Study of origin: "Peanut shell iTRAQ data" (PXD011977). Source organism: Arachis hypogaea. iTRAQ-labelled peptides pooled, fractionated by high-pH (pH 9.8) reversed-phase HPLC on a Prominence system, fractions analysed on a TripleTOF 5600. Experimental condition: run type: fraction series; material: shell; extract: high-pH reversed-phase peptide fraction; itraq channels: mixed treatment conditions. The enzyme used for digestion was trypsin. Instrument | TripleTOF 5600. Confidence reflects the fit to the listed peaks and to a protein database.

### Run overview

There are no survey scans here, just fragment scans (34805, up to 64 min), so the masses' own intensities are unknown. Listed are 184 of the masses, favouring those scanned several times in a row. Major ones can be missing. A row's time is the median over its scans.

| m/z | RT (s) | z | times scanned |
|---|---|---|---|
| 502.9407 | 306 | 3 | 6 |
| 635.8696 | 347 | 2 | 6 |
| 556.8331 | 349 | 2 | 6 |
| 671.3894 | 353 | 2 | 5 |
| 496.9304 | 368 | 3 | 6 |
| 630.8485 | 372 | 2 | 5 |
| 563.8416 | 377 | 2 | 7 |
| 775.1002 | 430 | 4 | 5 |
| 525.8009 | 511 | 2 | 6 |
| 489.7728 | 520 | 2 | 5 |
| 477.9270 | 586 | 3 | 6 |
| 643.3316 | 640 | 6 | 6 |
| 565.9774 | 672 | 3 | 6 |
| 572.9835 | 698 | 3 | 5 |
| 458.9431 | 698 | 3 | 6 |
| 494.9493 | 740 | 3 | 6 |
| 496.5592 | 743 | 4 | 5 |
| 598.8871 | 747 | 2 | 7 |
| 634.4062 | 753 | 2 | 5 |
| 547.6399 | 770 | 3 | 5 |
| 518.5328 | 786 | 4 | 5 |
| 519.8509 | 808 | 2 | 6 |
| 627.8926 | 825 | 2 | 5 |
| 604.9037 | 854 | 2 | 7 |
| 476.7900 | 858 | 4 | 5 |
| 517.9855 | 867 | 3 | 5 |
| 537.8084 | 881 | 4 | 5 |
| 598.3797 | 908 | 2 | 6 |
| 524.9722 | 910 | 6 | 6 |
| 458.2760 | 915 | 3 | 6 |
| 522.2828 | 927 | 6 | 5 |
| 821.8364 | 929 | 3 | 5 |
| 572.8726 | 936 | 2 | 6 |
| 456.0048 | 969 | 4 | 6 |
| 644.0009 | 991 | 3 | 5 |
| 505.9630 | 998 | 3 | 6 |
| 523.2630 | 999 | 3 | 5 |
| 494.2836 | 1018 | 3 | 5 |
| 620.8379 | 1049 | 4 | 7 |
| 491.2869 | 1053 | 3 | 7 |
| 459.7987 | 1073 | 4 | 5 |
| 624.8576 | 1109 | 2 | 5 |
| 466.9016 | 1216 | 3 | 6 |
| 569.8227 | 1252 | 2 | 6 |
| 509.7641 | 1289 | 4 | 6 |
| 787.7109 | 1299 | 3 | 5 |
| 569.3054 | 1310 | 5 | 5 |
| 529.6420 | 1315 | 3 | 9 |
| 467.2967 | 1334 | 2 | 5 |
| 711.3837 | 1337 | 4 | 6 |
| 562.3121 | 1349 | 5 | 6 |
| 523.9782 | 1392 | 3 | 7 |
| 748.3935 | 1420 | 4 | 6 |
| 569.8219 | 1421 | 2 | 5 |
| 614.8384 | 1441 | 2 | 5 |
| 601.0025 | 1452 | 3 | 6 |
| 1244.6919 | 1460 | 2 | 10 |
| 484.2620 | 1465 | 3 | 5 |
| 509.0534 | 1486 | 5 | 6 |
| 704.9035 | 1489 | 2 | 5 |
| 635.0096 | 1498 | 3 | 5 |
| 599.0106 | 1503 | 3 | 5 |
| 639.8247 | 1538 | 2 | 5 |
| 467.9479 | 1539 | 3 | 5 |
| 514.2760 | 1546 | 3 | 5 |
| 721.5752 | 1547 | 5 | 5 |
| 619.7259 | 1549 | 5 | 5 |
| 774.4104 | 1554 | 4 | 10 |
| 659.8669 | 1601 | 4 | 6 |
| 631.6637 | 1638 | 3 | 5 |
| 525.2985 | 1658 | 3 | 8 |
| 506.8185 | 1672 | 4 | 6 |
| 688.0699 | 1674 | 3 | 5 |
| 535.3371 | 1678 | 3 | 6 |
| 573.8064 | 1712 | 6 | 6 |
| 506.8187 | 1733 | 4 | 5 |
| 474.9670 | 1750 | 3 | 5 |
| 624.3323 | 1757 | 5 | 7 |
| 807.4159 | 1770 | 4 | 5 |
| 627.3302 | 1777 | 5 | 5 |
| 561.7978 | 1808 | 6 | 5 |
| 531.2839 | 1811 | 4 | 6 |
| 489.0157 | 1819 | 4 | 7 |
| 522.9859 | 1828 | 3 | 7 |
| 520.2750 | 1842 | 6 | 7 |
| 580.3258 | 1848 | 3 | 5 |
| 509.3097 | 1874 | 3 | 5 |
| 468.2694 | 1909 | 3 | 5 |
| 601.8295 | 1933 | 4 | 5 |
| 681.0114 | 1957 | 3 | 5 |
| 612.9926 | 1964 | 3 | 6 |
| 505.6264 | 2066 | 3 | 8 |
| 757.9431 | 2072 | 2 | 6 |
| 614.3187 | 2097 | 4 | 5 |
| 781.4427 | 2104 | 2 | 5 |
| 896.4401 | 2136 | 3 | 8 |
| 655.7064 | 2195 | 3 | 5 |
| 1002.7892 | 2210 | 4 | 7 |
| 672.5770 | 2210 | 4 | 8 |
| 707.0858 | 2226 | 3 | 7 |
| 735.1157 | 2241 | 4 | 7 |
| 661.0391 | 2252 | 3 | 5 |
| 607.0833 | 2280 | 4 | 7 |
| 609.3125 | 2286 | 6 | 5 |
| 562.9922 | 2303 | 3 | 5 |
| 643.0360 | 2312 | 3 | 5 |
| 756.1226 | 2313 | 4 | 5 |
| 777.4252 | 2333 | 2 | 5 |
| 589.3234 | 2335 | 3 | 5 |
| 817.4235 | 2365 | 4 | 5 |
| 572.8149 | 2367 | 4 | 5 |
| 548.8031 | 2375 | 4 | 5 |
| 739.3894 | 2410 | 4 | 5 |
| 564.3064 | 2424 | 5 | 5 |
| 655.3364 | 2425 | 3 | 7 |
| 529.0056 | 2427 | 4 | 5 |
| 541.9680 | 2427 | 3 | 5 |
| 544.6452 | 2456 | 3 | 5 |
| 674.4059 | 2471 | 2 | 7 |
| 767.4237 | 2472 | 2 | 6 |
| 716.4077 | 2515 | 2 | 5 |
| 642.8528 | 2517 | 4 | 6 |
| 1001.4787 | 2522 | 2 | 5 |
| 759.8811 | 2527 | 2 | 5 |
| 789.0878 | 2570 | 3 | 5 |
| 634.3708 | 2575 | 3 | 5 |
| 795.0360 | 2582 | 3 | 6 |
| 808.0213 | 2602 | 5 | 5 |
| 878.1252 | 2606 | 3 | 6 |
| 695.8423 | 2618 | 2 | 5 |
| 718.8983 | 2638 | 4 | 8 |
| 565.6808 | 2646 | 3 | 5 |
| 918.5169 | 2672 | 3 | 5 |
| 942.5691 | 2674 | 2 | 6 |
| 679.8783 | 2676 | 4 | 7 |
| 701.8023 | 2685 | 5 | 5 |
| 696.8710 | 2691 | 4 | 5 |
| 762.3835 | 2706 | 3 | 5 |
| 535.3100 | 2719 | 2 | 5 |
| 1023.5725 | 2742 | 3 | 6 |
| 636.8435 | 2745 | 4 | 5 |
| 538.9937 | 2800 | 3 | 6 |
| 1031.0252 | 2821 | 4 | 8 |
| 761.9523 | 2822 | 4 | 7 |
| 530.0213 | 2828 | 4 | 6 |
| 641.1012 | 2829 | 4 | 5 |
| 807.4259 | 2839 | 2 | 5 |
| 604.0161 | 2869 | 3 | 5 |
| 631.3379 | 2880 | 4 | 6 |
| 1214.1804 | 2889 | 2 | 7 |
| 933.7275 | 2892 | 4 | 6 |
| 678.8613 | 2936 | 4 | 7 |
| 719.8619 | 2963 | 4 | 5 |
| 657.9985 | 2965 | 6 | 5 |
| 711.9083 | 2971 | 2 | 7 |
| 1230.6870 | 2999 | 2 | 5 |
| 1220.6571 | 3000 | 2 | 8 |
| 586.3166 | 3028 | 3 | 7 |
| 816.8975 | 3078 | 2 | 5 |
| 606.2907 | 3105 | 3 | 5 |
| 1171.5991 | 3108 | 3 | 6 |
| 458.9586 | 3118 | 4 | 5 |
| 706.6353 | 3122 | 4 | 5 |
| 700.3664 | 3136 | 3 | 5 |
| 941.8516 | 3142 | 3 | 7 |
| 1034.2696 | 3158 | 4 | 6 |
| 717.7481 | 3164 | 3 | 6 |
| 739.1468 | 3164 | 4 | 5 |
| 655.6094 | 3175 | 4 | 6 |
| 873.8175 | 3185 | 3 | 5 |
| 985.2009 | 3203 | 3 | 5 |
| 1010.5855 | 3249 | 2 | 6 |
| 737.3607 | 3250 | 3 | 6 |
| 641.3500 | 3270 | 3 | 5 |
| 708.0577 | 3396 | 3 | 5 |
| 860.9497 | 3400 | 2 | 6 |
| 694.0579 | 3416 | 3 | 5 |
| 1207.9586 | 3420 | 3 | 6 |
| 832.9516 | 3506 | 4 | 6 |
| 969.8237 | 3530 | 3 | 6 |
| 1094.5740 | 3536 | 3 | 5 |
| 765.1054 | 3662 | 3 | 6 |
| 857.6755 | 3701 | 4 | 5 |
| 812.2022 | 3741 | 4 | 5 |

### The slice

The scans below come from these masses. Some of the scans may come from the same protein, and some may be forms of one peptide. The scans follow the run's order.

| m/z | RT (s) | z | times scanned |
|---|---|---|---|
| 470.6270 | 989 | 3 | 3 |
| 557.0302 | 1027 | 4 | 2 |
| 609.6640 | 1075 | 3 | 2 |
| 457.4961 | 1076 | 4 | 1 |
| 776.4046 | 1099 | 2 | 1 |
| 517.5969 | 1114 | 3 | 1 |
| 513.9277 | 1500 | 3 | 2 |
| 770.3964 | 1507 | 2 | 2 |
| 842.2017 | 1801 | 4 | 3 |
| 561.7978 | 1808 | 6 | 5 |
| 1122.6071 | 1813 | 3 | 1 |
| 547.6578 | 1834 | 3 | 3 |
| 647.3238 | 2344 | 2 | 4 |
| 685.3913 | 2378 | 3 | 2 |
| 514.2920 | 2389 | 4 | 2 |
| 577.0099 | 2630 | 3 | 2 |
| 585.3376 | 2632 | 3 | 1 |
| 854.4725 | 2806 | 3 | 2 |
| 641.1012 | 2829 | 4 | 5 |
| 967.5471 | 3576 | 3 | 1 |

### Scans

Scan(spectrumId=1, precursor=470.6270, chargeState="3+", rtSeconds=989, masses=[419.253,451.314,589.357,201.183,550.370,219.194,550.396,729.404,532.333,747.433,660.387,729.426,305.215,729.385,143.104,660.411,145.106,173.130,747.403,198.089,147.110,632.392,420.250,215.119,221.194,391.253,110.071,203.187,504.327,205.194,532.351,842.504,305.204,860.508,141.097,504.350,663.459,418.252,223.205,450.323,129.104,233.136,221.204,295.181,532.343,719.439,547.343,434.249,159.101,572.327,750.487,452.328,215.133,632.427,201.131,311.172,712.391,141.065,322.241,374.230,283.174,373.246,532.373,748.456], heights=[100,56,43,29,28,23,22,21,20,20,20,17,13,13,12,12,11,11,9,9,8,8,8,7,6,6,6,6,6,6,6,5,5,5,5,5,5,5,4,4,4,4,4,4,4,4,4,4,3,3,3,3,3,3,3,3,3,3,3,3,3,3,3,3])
Call: [+304.2054]-NIGASLVK[+304.2054] (95%)
From: Chaperonin CPN60-2 (Ahy_B09g098392, A0A444XRR7)
Matched peaks:
  391.25 a1
  419.25 b1
  451.31 y1
  504.35 a2
  532.34 b2
  532.37 y2-H2O
  550.40 y2
  572.33 b3-NH3
  589.36 b3
  660.39 b4
  663.46 y3
  729.43 b5-H2O
  747.43 b5
  750.49 y4
  842.50 b6-H2O
  860.51 b6

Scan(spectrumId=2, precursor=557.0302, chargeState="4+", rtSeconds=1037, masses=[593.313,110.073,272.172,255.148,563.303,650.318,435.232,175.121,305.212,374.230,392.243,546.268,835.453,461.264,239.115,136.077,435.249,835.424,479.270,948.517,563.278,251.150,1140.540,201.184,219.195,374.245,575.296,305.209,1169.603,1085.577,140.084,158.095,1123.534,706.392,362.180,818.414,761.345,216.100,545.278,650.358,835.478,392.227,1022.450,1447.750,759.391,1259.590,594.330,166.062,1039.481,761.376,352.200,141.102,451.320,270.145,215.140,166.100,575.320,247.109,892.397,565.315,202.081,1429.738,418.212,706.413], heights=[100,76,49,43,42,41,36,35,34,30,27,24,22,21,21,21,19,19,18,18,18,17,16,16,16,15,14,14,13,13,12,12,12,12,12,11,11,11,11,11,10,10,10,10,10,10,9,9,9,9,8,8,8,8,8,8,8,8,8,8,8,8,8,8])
Call: [+304.2054]-SSNIEIHTFNQSQYPR (99%)
From: UTP--glucose-1-phosphate uridylyltransferase (Ahy_A03g011249, A0A445DQ58)
Matched peaks:
  110.07 Imm-H
  136.08 Imm-Y
  158.10 y1-NH3
  175.12 y1
  202.08 int. SN
  239.12 int. HT
  251.15 int. IH
  255.15 y2-NH3
  272.17 y2
  305.21 intact tag
  392.24 b1
  418.21 y3-NH3
  435.23 y3
  461.26 b2-H2O
  479.27 b2
  545.28 y4-H2O
  546.27 y4-NH3
  563.30 y4
  565.32 a3
  575.32 b3-H2O
  593.31 b3
  650.32 y5
  706.41 b4
  761.35 y6-NH3
  818.41 b5-NH3
  835.45 b5
  948.52 b6
  1022.45 y8-NH3
  1039.48 y8
  1085.58 b7
  1123.53 y9-NH3
  1140.54 y9
  1169.60 b8-NH3
  1259.59 y10-H2O
  1429.74 b10-H2O
  1447.75 b10

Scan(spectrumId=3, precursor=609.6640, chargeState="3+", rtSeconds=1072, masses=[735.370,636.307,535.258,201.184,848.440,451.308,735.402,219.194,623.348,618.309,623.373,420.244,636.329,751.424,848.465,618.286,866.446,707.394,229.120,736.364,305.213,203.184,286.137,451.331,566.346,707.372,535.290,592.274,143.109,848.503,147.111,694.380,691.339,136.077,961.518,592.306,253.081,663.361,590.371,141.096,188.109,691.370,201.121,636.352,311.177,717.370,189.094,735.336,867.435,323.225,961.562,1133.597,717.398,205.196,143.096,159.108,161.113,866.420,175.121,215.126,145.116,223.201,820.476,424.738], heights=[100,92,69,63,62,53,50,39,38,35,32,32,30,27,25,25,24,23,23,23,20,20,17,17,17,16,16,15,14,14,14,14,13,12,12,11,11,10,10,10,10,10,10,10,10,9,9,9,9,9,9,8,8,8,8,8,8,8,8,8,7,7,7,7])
Call: [+304.2054]-DDTVILDGAGDK[+304.2054] (99%)
From: Chaperonin CPN60-2 (Ahy_B09g098392, A0A444XRR7)
Matched peaks:
  201.12 int. TV
  229.12 int. LD
  286.14 int. LDG
  305.21 intact tag
  420.24 b1
  535.26 b2
  566.35 y2
  618.31 b3-H2O
  623.37 y3
  636.31 b3
  717.37 b4-H2O
  735.37 b4
  751.42 y5
  820.48 a5
  848.44 y6-H2O
  848.47 b5
  866.45 y6
  961.52 y7-H2O
  961.56 b6
  1133.60 b8

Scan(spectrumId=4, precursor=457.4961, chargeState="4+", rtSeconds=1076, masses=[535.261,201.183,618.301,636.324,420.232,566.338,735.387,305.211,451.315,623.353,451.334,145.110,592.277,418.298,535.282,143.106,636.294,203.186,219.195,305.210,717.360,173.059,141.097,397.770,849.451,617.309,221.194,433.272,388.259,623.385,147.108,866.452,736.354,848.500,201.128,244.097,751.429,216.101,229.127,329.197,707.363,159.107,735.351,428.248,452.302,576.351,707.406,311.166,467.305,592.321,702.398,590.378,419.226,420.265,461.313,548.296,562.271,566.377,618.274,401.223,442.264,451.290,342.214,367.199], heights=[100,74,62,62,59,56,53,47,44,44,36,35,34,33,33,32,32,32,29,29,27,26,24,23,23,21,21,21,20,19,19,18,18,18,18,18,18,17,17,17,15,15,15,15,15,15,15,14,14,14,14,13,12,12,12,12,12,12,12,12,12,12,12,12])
The same neutral mass as scan 3, in a different charge state and at about the same time. The peaks in common include that scan's b2, b4, y2, y5 and y6.
Call: [+304.2054]-DDTVILDGAGDK[+304.2054] (99%)
From: Chaperonin CPN60-2 (Ahy_B09g098392, A0A444XRR7)
Matched peaks:
  305.21 intact tag
  420.23 b1
  451.32 y1
  535.26 b2
  566.34 y2
  618.30 b3-H2O
  636.32 b3
  717.36 b4-H2O
  735.39 b4
  751.43 y5
  866.45 y6

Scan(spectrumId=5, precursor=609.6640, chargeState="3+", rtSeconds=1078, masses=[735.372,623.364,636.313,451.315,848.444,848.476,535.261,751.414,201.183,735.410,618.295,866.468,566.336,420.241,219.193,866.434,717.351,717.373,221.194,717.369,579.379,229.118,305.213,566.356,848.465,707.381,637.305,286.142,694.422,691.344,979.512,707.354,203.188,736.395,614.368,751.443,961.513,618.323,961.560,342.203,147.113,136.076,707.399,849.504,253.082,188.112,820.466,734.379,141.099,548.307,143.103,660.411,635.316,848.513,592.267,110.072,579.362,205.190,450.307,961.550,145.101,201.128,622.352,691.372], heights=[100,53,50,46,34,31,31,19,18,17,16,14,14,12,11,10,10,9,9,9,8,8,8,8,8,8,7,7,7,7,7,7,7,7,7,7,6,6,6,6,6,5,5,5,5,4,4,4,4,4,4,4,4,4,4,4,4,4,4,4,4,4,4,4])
Same precursor as scan 3 and at about the same time. Recurring here: scan 3's b2, b3, b4, b5, b6, y2, y3 and y5.
Call: [+304.2054]-DDTVILDGAGDK[+304.2054] (99%)
From: Chaperonin CPN60-2 (Ahy_B09g098392, A0A444XRR7)
Matched peaks:
  229.12 int. LD
  305.21 intact tag
  342.20 int. ILD
  420.24 b1
  451.32 y1
  535.26 b2
  566.34 y2
  618.30 b3-H2O
  623.36 y3
  636.31 b3
  707.38 a4
  717.37 b4-H2O
  735.37 b4
  751.41 y5
  820.47 a5
  848.44 y6-H2O
  848.47 b5
  866.47 y6
  961.51 y7-H2O
  961.55 b6

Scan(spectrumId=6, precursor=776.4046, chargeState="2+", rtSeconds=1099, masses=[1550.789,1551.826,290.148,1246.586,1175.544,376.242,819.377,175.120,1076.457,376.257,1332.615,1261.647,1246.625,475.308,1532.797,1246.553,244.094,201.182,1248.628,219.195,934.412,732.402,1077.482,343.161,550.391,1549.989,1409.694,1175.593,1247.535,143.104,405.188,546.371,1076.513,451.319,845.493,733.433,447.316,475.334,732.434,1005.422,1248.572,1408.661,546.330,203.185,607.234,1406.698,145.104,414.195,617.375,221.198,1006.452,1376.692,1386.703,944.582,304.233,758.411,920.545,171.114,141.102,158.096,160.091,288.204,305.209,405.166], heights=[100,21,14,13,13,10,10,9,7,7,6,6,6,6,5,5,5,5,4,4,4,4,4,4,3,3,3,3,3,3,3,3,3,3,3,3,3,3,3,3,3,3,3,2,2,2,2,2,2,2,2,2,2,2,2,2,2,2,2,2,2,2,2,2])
Call: [+304.2054]-AVAADLVSDDDR selected as M+1 (99%)
From: Protein-lysine N-methyltransferase Ahy_B04g071885 (Ahy_B04g071885, A0A444ZLU5)
Matched peaks:
  175.12 y1
  290.15 y2
  376.26 b1
  405.17 y3
  447.32 a2
  607.23 y5
  732.43 b5
  733.43 b5 isotope
  819.38 y7
  845.49 b6
  934.41 y8
  944.58 b7
  1175.54 y11
  1261.65 b10
  1376.69 b11

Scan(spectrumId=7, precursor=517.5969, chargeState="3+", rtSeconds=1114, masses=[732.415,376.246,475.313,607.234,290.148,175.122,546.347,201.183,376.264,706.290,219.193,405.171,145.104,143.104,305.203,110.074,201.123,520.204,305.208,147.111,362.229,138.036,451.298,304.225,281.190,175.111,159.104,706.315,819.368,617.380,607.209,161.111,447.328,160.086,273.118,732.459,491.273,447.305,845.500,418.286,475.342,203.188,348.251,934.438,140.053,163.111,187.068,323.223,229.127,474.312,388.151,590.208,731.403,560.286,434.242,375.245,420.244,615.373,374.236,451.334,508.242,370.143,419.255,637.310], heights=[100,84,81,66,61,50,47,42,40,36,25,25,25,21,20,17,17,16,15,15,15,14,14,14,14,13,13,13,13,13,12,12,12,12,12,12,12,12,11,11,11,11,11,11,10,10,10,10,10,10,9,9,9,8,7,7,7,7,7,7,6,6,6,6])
Call: [+304.2054]-AVAADLVSDDDR (99%)
From: Protein-lysine N-methyltransferase Ahy_B04g071885 (Ahy_B04g071885, A0A444ZLU5)
Matched peaks:
  175.12 y1
  187.07 int. AD
  273.12 y2-NH3
  290.15 y2
  348.25 a1
  376.25 b1
  388.15 y3-NH3
  405.17 y3
  447.33 a2
  475.31 b2
  520.20 y4
  546.35 b3
  590.21 y5-NH3
  607.23 y5
  617.38 b4
  706.29 y6
  732.42 b5
  819.37 y7
  845.50 b6

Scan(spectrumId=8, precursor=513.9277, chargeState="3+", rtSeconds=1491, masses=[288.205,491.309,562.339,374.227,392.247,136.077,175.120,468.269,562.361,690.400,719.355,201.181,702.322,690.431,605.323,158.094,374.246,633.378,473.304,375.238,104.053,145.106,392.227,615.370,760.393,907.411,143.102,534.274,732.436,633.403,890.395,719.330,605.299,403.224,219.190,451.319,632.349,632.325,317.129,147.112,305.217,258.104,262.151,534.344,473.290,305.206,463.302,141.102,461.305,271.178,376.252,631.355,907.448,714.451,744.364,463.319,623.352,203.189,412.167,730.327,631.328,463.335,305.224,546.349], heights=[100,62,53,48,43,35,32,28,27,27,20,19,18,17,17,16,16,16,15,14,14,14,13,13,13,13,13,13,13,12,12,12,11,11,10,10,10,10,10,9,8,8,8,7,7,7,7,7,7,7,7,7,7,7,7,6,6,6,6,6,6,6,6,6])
Call: [+304.2054]-SVAAGMNAMDLR (99%)
From: Chaperonin CPN60-2 (Ahy_B09g098392, A0A444XRR7)
Matched peaks:
  104.05 Imm-M
  158.09 y1-NH3
  175.12 y1
  271.18 y2-NH3
  288.21 y2
  317.13 int. MNA
  392.25 b1
  403.22 y3
  463.32 a2
  473.30 b2-H2O
  491.31 b2
  534.27 y4
  562.36 b3
  605.30 y5
  615.37 b4-H2O
  633.38 b4
  690.40 b5
  702.32 y6-NH3
  719.36 y6
  890.40 y8-NH3
  907.41 y8

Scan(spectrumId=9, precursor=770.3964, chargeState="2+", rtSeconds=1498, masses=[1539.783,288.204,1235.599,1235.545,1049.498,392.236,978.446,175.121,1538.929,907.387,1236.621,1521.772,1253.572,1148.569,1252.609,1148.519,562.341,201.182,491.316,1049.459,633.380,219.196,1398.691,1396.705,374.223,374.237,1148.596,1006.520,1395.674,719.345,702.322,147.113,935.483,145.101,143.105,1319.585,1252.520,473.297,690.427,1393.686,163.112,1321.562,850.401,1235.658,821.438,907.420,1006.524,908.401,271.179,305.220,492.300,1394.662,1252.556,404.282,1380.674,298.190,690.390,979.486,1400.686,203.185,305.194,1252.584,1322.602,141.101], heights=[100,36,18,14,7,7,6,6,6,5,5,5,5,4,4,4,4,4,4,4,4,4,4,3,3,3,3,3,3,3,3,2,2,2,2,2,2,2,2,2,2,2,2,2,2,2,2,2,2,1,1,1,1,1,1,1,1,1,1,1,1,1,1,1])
Same neutral mass as scan 8, at another charge and at about the same time. Recurring here: scan 8's b2, b4, y1, y2, y6 and y8.
Call: [+304.2054]-SVAAGMNAMDLR (99%)
From: Chaperonin CPN60-2 (Ahy_B09g098392, A0A444XRR7)
Matched peaks:
  175.12 y1
  271.18 y2-NH3
  288.20 y2
  473.30 b2-H2O
  491.32 b2
  562.34 b3
  633.38 b4
  702.32 y6-NH3
  719.35 y6
  821.44 b6
  850.40 y7
  907.42 y8
  935.48 b7
  978.45 y9
  1006.52 b8
  1049.50 y10
  1148.57 y11
  1252.61 b10

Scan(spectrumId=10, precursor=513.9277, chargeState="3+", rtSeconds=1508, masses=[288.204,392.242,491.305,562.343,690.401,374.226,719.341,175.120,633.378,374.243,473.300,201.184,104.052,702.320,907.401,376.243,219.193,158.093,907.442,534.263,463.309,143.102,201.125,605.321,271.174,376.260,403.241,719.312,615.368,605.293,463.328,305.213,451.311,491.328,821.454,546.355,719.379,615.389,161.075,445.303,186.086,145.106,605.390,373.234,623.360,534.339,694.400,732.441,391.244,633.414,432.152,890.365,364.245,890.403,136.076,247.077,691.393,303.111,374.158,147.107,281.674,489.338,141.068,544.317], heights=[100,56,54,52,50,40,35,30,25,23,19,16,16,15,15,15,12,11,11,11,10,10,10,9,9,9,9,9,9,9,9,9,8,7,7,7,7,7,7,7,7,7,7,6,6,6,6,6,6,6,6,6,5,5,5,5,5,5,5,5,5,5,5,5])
Same precursor as scan 8 and at about the same time. Recurring here: scan 8's b4, b5, y1, y2, y4, y5, y6 and y8.
Call: [+304.2054]-SVAAGMNAMDLR (99%)
From: Chaperonin CPN60-2 (Ahy_B09g098392, A0A444XRR7)
Matched peaks:
  104.05 Imm-M
  158.09 y1-NH3
  175.12 y1
  186.09 int. NA
  271.17 y2-NH3
  288.20 y2
  303.11 int. GMN
  364.25 a1
  392.24 b1
  432.15 int. NAMD
  463.31 a2
  473.30 b2-H2O
  491.31 b2
  534.26 y4
  534.34 a3
  562.34 b3
  605.29 y5
  615.37 b4-H2O
  633.38 b4
  690.40 b5
  702.32 y6-NH3
  719.34 y6
  890.37 y8-NH3
  907.40 y8

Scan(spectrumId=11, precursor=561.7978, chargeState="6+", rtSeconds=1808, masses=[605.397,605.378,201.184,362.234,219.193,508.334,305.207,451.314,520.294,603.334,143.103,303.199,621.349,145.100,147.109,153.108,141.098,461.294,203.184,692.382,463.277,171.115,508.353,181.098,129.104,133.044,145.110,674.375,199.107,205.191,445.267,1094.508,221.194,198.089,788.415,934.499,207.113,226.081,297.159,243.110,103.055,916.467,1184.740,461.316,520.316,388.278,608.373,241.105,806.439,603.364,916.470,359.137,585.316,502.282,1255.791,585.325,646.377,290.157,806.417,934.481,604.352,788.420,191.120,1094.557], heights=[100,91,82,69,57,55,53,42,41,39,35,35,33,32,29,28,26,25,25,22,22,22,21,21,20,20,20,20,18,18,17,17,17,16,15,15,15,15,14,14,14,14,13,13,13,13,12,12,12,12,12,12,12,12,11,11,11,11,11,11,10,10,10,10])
Call: [+304.2054]-GTGTANQC[+57.0215]PTIEGGVESFAFK[+304.2054]PGK[+304.2054] (99%)
From: 33 kDa subunit of oxygen evolving system of photosystem II (Ahy_A07g031238, A0A445C3D7)
Matched peaks:
  303.20 y3²⁺
  305.21 intact tag
  359.14 int. C[+57.0215]PT
  362.23 b1
  445.27 b2-H2O
  451.31 y1
  463.28 b2
  502.28 b3-H2O
  508.33 y2
  520.29 b3
  603.33 b4-H2O
  605.40 y3
  621.35 b4
  674.38 b5-H2O
  692.38 b5
  788.42 b6-H2O
  806.44 b6
  916.47 b7-H2O
  934.48 b7
  1094.51 b8
  1184.74 y5
  1255.79 y6

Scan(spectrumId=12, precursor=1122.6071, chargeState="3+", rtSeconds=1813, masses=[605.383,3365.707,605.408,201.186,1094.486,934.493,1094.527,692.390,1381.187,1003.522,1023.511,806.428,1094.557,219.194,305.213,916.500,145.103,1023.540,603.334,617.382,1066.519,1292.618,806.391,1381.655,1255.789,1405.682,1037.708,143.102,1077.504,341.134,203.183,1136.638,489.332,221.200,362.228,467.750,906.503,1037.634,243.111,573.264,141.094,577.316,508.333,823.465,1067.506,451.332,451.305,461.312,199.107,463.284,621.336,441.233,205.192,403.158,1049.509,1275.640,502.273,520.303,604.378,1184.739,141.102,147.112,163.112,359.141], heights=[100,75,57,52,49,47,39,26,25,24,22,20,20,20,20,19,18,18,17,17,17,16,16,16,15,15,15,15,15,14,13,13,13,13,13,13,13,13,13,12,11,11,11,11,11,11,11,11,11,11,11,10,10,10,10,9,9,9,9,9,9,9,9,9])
The same neutral mass as scan 11, in a different charge state and at about the same time. Recurring here: scan 11's b5, b6, b7, b8, y2, y3, y5 and y6.
Call: [+304.2054]-GTGTANQC[+57.0215]PTIEGGVESFAFK[+304.2054]PGK[+304.2054] (99%)
From: 33 kDa subunit of oxygen evolving system of photosystem II (Ahy_A07g031238, A0A445C3D7)
Matched peaks:
  305.21 intact tag
  362.23 b1
  441.23 int. PTIE
  463.28 b2
  508.33 y2
  520.30 b3
  603.33 b4-H2O
  605.38 y3
  692.39 b5
  806.43 b6
  934.49 b7
  1037.71 y4
  1066.52 a8
  1077.50 b8-NH3
  1094.53 b8
  1136.64 y16²⁺
  1184.74 y5
  1255.79 y6
  1292.62 b10
  1381.19 b21²⁺
  1405.68 b11

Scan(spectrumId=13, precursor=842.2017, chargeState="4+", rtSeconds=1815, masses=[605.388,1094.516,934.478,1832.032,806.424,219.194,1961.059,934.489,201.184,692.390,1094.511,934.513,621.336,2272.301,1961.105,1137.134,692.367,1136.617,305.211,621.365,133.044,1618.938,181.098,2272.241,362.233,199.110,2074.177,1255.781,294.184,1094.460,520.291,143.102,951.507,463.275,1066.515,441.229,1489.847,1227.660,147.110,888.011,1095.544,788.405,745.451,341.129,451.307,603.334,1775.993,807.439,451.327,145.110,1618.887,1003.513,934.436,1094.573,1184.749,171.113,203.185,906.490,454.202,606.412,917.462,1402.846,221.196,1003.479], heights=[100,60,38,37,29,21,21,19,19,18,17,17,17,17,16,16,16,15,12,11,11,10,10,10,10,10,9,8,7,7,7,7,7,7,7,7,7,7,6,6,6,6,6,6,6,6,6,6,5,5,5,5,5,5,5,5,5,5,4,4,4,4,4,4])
Same neutral mass as scan 12, in a different charge state and at about the same time. Shared peaks include scan 12's b2, b5, b6, b7, b8, y3, y5 and y6.
Call: [+304.2054]-GTGTANQC[+57.0215]PTIEGGVESFAFK[+304.2054]PGK[+304.2054] (99%)
From: 33 kDa subunit of oxygen evolving system of photosystem II (Ahy_A07g031238, A0A445C3D7)
Matched peaks:
  133.04 Imm-C(cam)
  305.21 intact tag
  362.23 b1
  451.33 y1
  463.28 b2
  603.33 b4-H2O
  605.39 y3
  692.39 b5
  745.45 y8²⁺
  788.41 b6-H2O
  806.42 b6
  888.01 y11²⁺
  906.49 a7
  917.46 b7-NH3
  934.49 b7
  1066.52 a8
  1094.52 b8
  1184.75 y5
  1255.78 y6
  1402.85 y7
  1618.94 y9
  1832.03 y12
  1961.11 y13
  2074.18 y14
  2272.30 y16

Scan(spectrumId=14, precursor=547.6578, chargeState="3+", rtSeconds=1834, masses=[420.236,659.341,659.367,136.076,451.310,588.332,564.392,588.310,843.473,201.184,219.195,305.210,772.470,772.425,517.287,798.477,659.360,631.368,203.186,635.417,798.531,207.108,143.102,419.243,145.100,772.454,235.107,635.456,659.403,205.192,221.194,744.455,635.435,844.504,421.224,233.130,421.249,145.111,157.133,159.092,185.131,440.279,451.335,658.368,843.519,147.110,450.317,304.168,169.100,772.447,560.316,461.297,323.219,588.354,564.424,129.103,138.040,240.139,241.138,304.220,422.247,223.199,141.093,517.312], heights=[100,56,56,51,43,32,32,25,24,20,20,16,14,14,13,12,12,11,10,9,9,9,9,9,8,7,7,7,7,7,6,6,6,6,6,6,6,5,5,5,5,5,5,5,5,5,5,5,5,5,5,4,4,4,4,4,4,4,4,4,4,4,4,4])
Call: [+304.2054]-DPAALAYAIK[+304.2054] (99%)
From: 3-dehydroquinate synthase, chloroplastic (Ahy_Scaffold1g107126, A0A444WUN5)
Matched peaks:
  136.08 Imm-Y
  235.11 int. AY
  305.21 intact tag
  420.24 b1
  451.31 y1
  517.29 b2
  564.39 y2
  588.33 b3
  631.37 a4
  635.44 y3
  659.37 b4
  744.46 a5
  772.45 b5
  843.47 b6

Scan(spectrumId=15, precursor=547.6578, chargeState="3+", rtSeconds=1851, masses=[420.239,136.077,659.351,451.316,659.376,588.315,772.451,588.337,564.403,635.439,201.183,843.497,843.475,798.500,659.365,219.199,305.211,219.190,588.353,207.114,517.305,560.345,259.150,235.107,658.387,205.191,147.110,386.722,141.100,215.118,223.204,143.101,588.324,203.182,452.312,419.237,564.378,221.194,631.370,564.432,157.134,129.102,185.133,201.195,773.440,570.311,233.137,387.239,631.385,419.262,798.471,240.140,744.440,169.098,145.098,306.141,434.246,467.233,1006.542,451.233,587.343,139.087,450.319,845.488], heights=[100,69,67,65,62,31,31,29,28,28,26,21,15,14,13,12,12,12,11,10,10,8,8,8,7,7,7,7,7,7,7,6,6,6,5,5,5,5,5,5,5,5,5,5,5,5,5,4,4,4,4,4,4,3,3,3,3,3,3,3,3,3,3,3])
The same precursor as scan 14 and at about the same time. Recurring here: scan 14's b1, b3, b4, b5, y1, y2 and y3.
Call: [+304.2054]-DPAALAYAIK[+304.2054] (99%)
From: 3-dehydroquinate synthase, chloroplastic (Ahy_Scaffold1g107126, A0A444WUN5)
Matched peaks:
  136.08 Imm-Y
  169.10 int. PA
  207.11 int. AY-CO
  235.11 int. AY
  305.21 intact tag
  420.24 b1
  451.32 y1
  564.40 y2
  570.31 b3-H2O
  588.32 b3
  631.37 a4
  635.44 y3
  659.37 b4
  772.45 b5
  798.50 y4
  843.50 b6
  1006.54 b7

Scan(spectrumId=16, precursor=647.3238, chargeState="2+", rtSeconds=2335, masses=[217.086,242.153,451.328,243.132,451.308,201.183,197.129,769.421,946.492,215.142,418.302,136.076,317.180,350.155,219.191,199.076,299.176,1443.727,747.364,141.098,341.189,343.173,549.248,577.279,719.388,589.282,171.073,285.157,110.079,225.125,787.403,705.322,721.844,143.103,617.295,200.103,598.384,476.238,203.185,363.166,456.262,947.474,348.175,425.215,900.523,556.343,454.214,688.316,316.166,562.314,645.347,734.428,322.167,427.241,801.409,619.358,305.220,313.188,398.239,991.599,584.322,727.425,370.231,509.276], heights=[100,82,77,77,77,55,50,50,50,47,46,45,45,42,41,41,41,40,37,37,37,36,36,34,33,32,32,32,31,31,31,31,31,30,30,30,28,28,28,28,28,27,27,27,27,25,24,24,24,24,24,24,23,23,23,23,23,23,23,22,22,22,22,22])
Call: IQGVWYAQLES (99%)
From: 33 kDa subunit of oxygen evolving system of photosystem II (Ahy_A07g031238, A0A445C3D7)
Matched peaks:
  136.08 Imm-Y
  217.09 y2-H2O
  225.13 b2-NH3
  242.15 b2
  299.18 b3
  348.18 y3
  398.24 b4
  476.24 y4
  584.32 b5
  801.41 b7-NH3
  946.49 b8

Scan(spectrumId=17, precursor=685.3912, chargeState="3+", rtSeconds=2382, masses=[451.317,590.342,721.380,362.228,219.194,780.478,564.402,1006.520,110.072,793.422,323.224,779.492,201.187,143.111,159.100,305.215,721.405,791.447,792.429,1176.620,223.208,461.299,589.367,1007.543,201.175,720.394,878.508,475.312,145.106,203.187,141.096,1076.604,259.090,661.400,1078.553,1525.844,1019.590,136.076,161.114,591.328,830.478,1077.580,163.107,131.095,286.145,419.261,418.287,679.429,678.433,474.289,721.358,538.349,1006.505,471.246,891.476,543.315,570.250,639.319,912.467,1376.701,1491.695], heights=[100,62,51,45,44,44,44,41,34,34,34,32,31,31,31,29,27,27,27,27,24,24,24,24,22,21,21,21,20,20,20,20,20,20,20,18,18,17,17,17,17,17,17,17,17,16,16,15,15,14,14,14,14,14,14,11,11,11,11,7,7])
Call: [+304.2054]-GIN[+0.9840]MAVDAVVTNLK[+304.2054] (99%)
From: Chaperonin CPN60-2 (Ahy_B09g098392, A0A444XRR7)
Matched peaks:
  362.23 b1
  451.32 y1
  475.31 b2
  564.40 y2
  590.34 b3
  678.43 y3
  721.38 b4
  779.49 y4
  792.43 b5
  891.48 b6
  1006.52 b7
  1176.62 b9

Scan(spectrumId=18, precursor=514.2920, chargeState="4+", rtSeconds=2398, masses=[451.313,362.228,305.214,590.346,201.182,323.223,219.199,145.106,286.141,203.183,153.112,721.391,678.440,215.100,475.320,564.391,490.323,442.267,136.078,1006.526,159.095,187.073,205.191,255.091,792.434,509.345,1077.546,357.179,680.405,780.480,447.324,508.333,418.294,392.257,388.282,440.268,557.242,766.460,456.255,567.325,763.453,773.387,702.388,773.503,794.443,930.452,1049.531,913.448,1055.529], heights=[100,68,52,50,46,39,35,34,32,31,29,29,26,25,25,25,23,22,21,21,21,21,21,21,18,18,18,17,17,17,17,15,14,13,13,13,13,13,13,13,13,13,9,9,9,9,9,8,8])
Same neutral mass as scan 17, in a different charge state and at about the same time. Recurring here: that scan's b1, b2, b3, b4, b5, b7, y1 and y3.
Call: [+304.2054]-GIN[+0.9840]MAVDAVVTNLK[+304.2054] (99%)
From: Chaperonin CPN60-2 (Ahy_B09g098392, A0A444XRR7)
Matched peaks:
  286.14 int. AVD
  305.21 intact tag
  357.18 int. AVDA
  362.23 b1
  447.32 a2
  451.31 y1
  475.32 b2
  590.35 b3
  678.44 y3
  721.39 b4
  792.43 b5
  1006.53 b7
  1077.55 b8

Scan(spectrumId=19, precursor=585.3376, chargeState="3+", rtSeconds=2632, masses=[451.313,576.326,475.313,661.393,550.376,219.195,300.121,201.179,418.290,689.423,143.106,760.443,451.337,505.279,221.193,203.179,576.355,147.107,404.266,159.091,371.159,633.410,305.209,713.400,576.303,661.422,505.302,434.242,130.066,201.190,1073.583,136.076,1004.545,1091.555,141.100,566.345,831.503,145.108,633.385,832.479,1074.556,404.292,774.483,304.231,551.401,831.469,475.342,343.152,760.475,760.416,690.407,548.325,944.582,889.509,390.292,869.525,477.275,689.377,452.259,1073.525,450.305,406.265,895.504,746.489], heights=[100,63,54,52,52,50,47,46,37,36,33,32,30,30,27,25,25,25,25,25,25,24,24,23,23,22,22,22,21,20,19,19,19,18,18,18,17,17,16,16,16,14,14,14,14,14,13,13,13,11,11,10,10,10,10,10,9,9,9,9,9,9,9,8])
Call: [+304.2054]-LGWIDDSIVK[+304.2054] (99%)
From: 3-dehydroquinate synthase, chloroplastic (Ahy_Scaffold1g107126, A0A444WUN5)
Matched peaks:
  159.09 Imm-W
  305.21 intact tag
  390.29 a1
  418.29 b1
  451.31 y1
  475.31 b2
  550.38 y2
  633.41 a3
  661.39 b3
  774.48 b4
  889.51 b5
  1004.55 b6
  1073.53 b7-H2O
  1091.56 b7

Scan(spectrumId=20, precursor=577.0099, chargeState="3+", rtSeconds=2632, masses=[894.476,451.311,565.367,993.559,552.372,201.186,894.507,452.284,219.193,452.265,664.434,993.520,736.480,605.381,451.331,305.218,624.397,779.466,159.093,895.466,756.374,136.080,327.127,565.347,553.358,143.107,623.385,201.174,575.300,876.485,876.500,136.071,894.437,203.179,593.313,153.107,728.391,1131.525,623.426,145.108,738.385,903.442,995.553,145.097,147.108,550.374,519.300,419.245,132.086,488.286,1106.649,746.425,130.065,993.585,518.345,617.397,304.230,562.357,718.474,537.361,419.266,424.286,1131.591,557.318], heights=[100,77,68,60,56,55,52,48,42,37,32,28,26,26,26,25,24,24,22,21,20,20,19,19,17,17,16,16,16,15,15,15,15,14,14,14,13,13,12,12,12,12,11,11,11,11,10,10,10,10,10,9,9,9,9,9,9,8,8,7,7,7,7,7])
Call: [+304.2054]-FLVDDVLATK[+304.2054] (99%)
From: Protein-lysine N-methyltransferase Ahy_B04g071885 (Ahy_B04g071885, A0A444ZLU5)
Matched peaks:
  424.29 a1
  451.31 y1
  452.28 b1
  537.36 a2
  552.37 y2
  565.37 b2
  605.38 y3-H2O
  664.43 b3
  718.47 y4-H2O
  736.48 y4
  779.47 b4
  876.49 b5-H2O
  894.48 b5
  993.56 b6
  1106.65 b7

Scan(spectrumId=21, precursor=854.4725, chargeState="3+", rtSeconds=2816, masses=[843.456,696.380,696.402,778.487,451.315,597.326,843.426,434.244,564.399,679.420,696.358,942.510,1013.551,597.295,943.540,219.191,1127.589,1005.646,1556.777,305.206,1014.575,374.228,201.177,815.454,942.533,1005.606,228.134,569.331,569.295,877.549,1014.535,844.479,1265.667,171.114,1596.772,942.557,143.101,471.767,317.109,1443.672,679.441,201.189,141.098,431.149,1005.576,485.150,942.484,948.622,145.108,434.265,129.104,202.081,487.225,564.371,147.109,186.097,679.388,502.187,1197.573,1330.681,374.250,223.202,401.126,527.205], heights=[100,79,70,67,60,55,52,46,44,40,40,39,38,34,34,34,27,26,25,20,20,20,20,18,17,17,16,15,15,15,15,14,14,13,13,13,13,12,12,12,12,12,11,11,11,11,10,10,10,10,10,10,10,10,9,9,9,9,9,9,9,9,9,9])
Call: [+304.2054]-EYVFVANSDNLGAVVDLK[+304.2054] (99%)
From: UTP--glucose-1-phosphate uridylyltransferase (Ahy_A03g011249, A0A445DQ58)
Matched peaks:
  202.08 int. NS
  228.13 int. NL
  317.11 int. NSD
  431.15 int. NSDN
  434.24 b1
  451.32 y1
  564.40 y2
  569.33 a2
  597.33 b2
  679.42 y3
  696.38 b3
  778.49 y4
  815.45 a4
  843.46 b4
  877.55 y5
  942.53 b5
  1005.61 y7
  1013.55 b6
  1127.59 b7
  1443.67 b10
  1556.78 b11
  1596.77 b12-NH3

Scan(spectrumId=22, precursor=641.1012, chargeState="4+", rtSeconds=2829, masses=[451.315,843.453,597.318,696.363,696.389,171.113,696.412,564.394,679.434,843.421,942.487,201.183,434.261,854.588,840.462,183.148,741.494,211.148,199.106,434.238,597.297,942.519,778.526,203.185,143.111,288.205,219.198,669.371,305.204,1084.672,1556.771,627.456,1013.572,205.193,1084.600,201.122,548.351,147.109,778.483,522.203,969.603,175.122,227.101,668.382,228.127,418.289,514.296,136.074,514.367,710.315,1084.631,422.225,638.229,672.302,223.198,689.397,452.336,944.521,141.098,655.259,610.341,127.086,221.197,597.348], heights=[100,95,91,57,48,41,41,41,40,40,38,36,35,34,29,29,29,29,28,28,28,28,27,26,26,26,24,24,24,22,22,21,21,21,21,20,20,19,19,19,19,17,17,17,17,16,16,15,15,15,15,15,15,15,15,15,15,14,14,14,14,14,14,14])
Same neutral mass as scan 21, at another charge and at about the same time. Shared peaks include scan 21's b4, b5, b6, b11, y1, y2, y3 and y4.
Call: [+304.2054]-EYVFVANSDNLGAVVDLK[+304.2054] (99%)
From: UTP--glucose-1-phosphate uridylyltransferase (Ahy_A03g011249, A0A445DQ58)
Matched peaks:
  136.07 Imm-Y
  434.26 b1
  451.32 y1
  564.39 y2
  597.32 b2
  668.38 a3
  679.43 y3
  696.39 b3
  778.48 y4
  843.45 b4
  942.52 b5
  1013.57 b6
  1556.77 b11

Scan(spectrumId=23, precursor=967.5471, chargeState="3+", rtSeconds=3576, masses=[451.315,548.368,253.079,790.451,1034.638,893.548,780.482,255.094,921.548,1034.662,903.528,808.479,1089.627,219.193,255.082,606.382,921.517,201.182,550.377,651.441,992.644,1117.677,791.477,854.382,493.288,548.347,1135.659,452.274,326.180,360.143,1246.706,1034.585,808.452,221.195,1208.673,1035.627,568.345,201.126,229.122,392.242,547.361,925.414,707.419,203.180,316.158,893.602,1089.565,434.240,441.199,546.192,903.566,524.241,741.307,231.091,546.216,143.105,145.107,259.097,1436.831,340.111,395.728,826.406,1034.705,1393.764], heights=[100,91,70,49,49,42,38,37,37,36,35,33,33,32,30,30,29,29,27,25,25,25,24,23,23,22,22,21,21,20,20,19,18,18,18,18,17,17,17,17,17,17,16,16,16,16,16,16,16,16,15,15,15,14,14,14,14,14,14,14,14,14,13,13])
Call: [+304.2054]-STLTTLITEEADISEVIETVK[+304.2054] (99%)
From: W2 domain-containing protein (Ahy_A09g043915, A0A445BJG7)
Matched peaks:
  392.24 b1
  451.32 y1
  493.29 b2
  550.38 y2
  606.38 b3
  651.44 y3
  707.42 b4
  780.48 y4
  790.45 b5-H2O
  808.48 b5
  893.55 y5
  903.53 b6-H2O
  921.55 b6
  992.64 y6
  1034.64 b7
  1117.68 b8-H2O
  1135.66 b8
  1208.67 y8
  1246.71 b9-H2O
  1393.76 b10
  1436.83 y10

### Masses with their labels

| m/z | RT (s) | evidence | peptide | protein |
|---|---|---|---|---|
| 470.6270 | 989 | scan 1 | [+304.2054]-NIGASLVK[+304.2054] | Chaperonin CPN60-2 (A0A444XRR7) |
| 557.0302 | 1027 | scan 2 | [+304.2054]-SSNIEIHTFNQSQYPR | UTP--glucose-1-phosphate uridylyltransferase (A0A445DQ58) |
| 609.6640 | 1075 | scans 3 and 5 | [+304.2054]-DDTVILDGAGDK[+304.2054] | Chaperonin CPN60-2 (A0A444XRR7) |
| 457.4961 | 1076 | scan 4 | [+304.2054]-DDTVILDGAGDK[+304.2054] | Chaperonin CPN60-2 (A0A444XRR7) |
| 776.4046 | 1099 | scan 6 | [+304.2054]-AVAADLVSDDDR selected as M+1 | Protein-lysine N-methyltransferase Ahy_B04g071885 (A0A444ZLU5) |
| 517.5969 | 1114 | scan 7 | [+304.2054]-AVAADLVSDDDR | Protein-lysine N-methyltransferase Ahy_B04g071885 (A0A444ZLU5) |
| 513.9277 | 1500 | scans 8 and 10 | [+304.2054]-SVAAGMNAMDLR | Chaperonin CPN60-2 (A0A444XRR7) |
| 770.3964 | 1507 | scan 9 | [+304.2054]-SVAAGMNAMDLR | Chaperonin CPN60-2 (A0A444XRR7) |
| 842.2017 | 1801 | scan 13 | [+304.2054]-GTGTANQC[+57.0215]PTIEGGVESFAFK[+304.2054]PGK[+304.2054] | 33 kDa subunit of oxygen evolving system of photosystem II (A0A445C3D7) |
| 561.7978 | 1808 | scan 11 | [+304.2054]-GTGTANQC[+57.0215]PTIEGGVESFAFK[+304.2054]PGK[+304.2054] | 33 kDa subunit of oxygen evolving system of photosystem II (A0A445C3D7) |
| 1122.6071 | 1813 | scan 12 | [+304.2054]-GTGTANQC[+57.0215]PTIEGGVESFAFK[+304.2054]PGK[+304.2054] | 33 kDa subunit of oxygen evolving system of photosystem II (A0A445C3D7) |
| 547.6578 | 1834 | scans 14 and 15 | [+304.2054]-DPAALAYAIK[+304.2054] | 3-dehydroquinate synthase, chloroplastic (A0A444WUN5) |
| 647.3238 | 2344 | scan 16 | IQGVWYAQLES | 33 kDa subunit of oxygen evolving system of photosystem II (A0A445C3D7) |
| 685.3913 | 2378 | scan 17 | [+304.2054]-GIN[+0.9840]MAVDAVVTNLK[+304.2054] | Chaperonin CPN60-2 (A0A444XRR7) |
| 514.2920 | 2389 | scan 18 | [+304.2054]-GIN[+0.9840]MAVDAVVTNLK[+304.2054] | Chaperonin CPN60-2 (A0A444XRR7) |
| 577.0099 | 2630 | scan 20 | [+304.2054]-FLVDDVLATK[+304.2054] | Protein-lysine N-methyltransferase Ahy_B04g071885 (A0A444ZLU5) |
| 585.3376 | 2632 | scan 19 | [+304.2054]-LGWIDDSIVK[+304.2054] | 3-dehydroquinate synthase, chloroplastic (A0A444WUN5) |
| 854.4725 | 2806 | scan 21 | [+304.2054]-EYVFVANSDNLGAVVDLK[+304.2054] | UTP--glucose-1-phosphate uridylyltransferase (A0A445DQ58) |
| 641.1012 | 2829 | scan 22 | [+304.2054]-EYVFVANSDNLGAVVDLK[+304.2054] | UTP--glucose-1-phosphate uridylyltransferase (A0A445DQ58) |
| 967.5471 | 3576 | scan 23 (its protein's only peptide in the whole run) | [+304.2054]-STLTTLITEEADISEVIETVK[+304.2054] | W2 domain-containing protein (A0A445BJG7) (rests on one peptide) |

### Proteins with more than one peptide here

- Scans 1, 3, 4, 5, 8, 9, 10, 17 and 18: 4 peptides of Chaperonin CPN60-2 (Ahy_B09g098392, A0A444XRR7). These scans cover residues 99-106, 137-148, 150-163 and 359-370 of its 580 residues.
- Scans 2, 21 and 22: 2 peptides of UTP--glucose-1-phosphate uridylyltransferase (Ahy_A03g011249, A0A445DQ58). These scans cover residues 158-173 and 220-237 of its 475 residues.
- Scans 6, 7 and 20: 2 peptides of Protein-lysine N-methyltransferase Ahy_B04g071885 (Ahy_B04g071885, A0A444ZLU5). These scans cover residues 20-31 and 224-233 of its 351 residues.
- Scans 11, 12, 13 and 16: 2 peptides of 33 kDa subunit of oxygen evolving system of photosystem II (Ahy_A07g031238, A0A445C3D7). These scans cover residues 310-333 and 526-536 of its 536 residues.
- Scans 14, 15 and 19: 2 peptides of 3-dehydroquinate synthase, chloroplastic (Ahy_Scaffold1g107126, A0A444WUN5). These scans cover residues 289-298 and 360-369 of its 441 residues.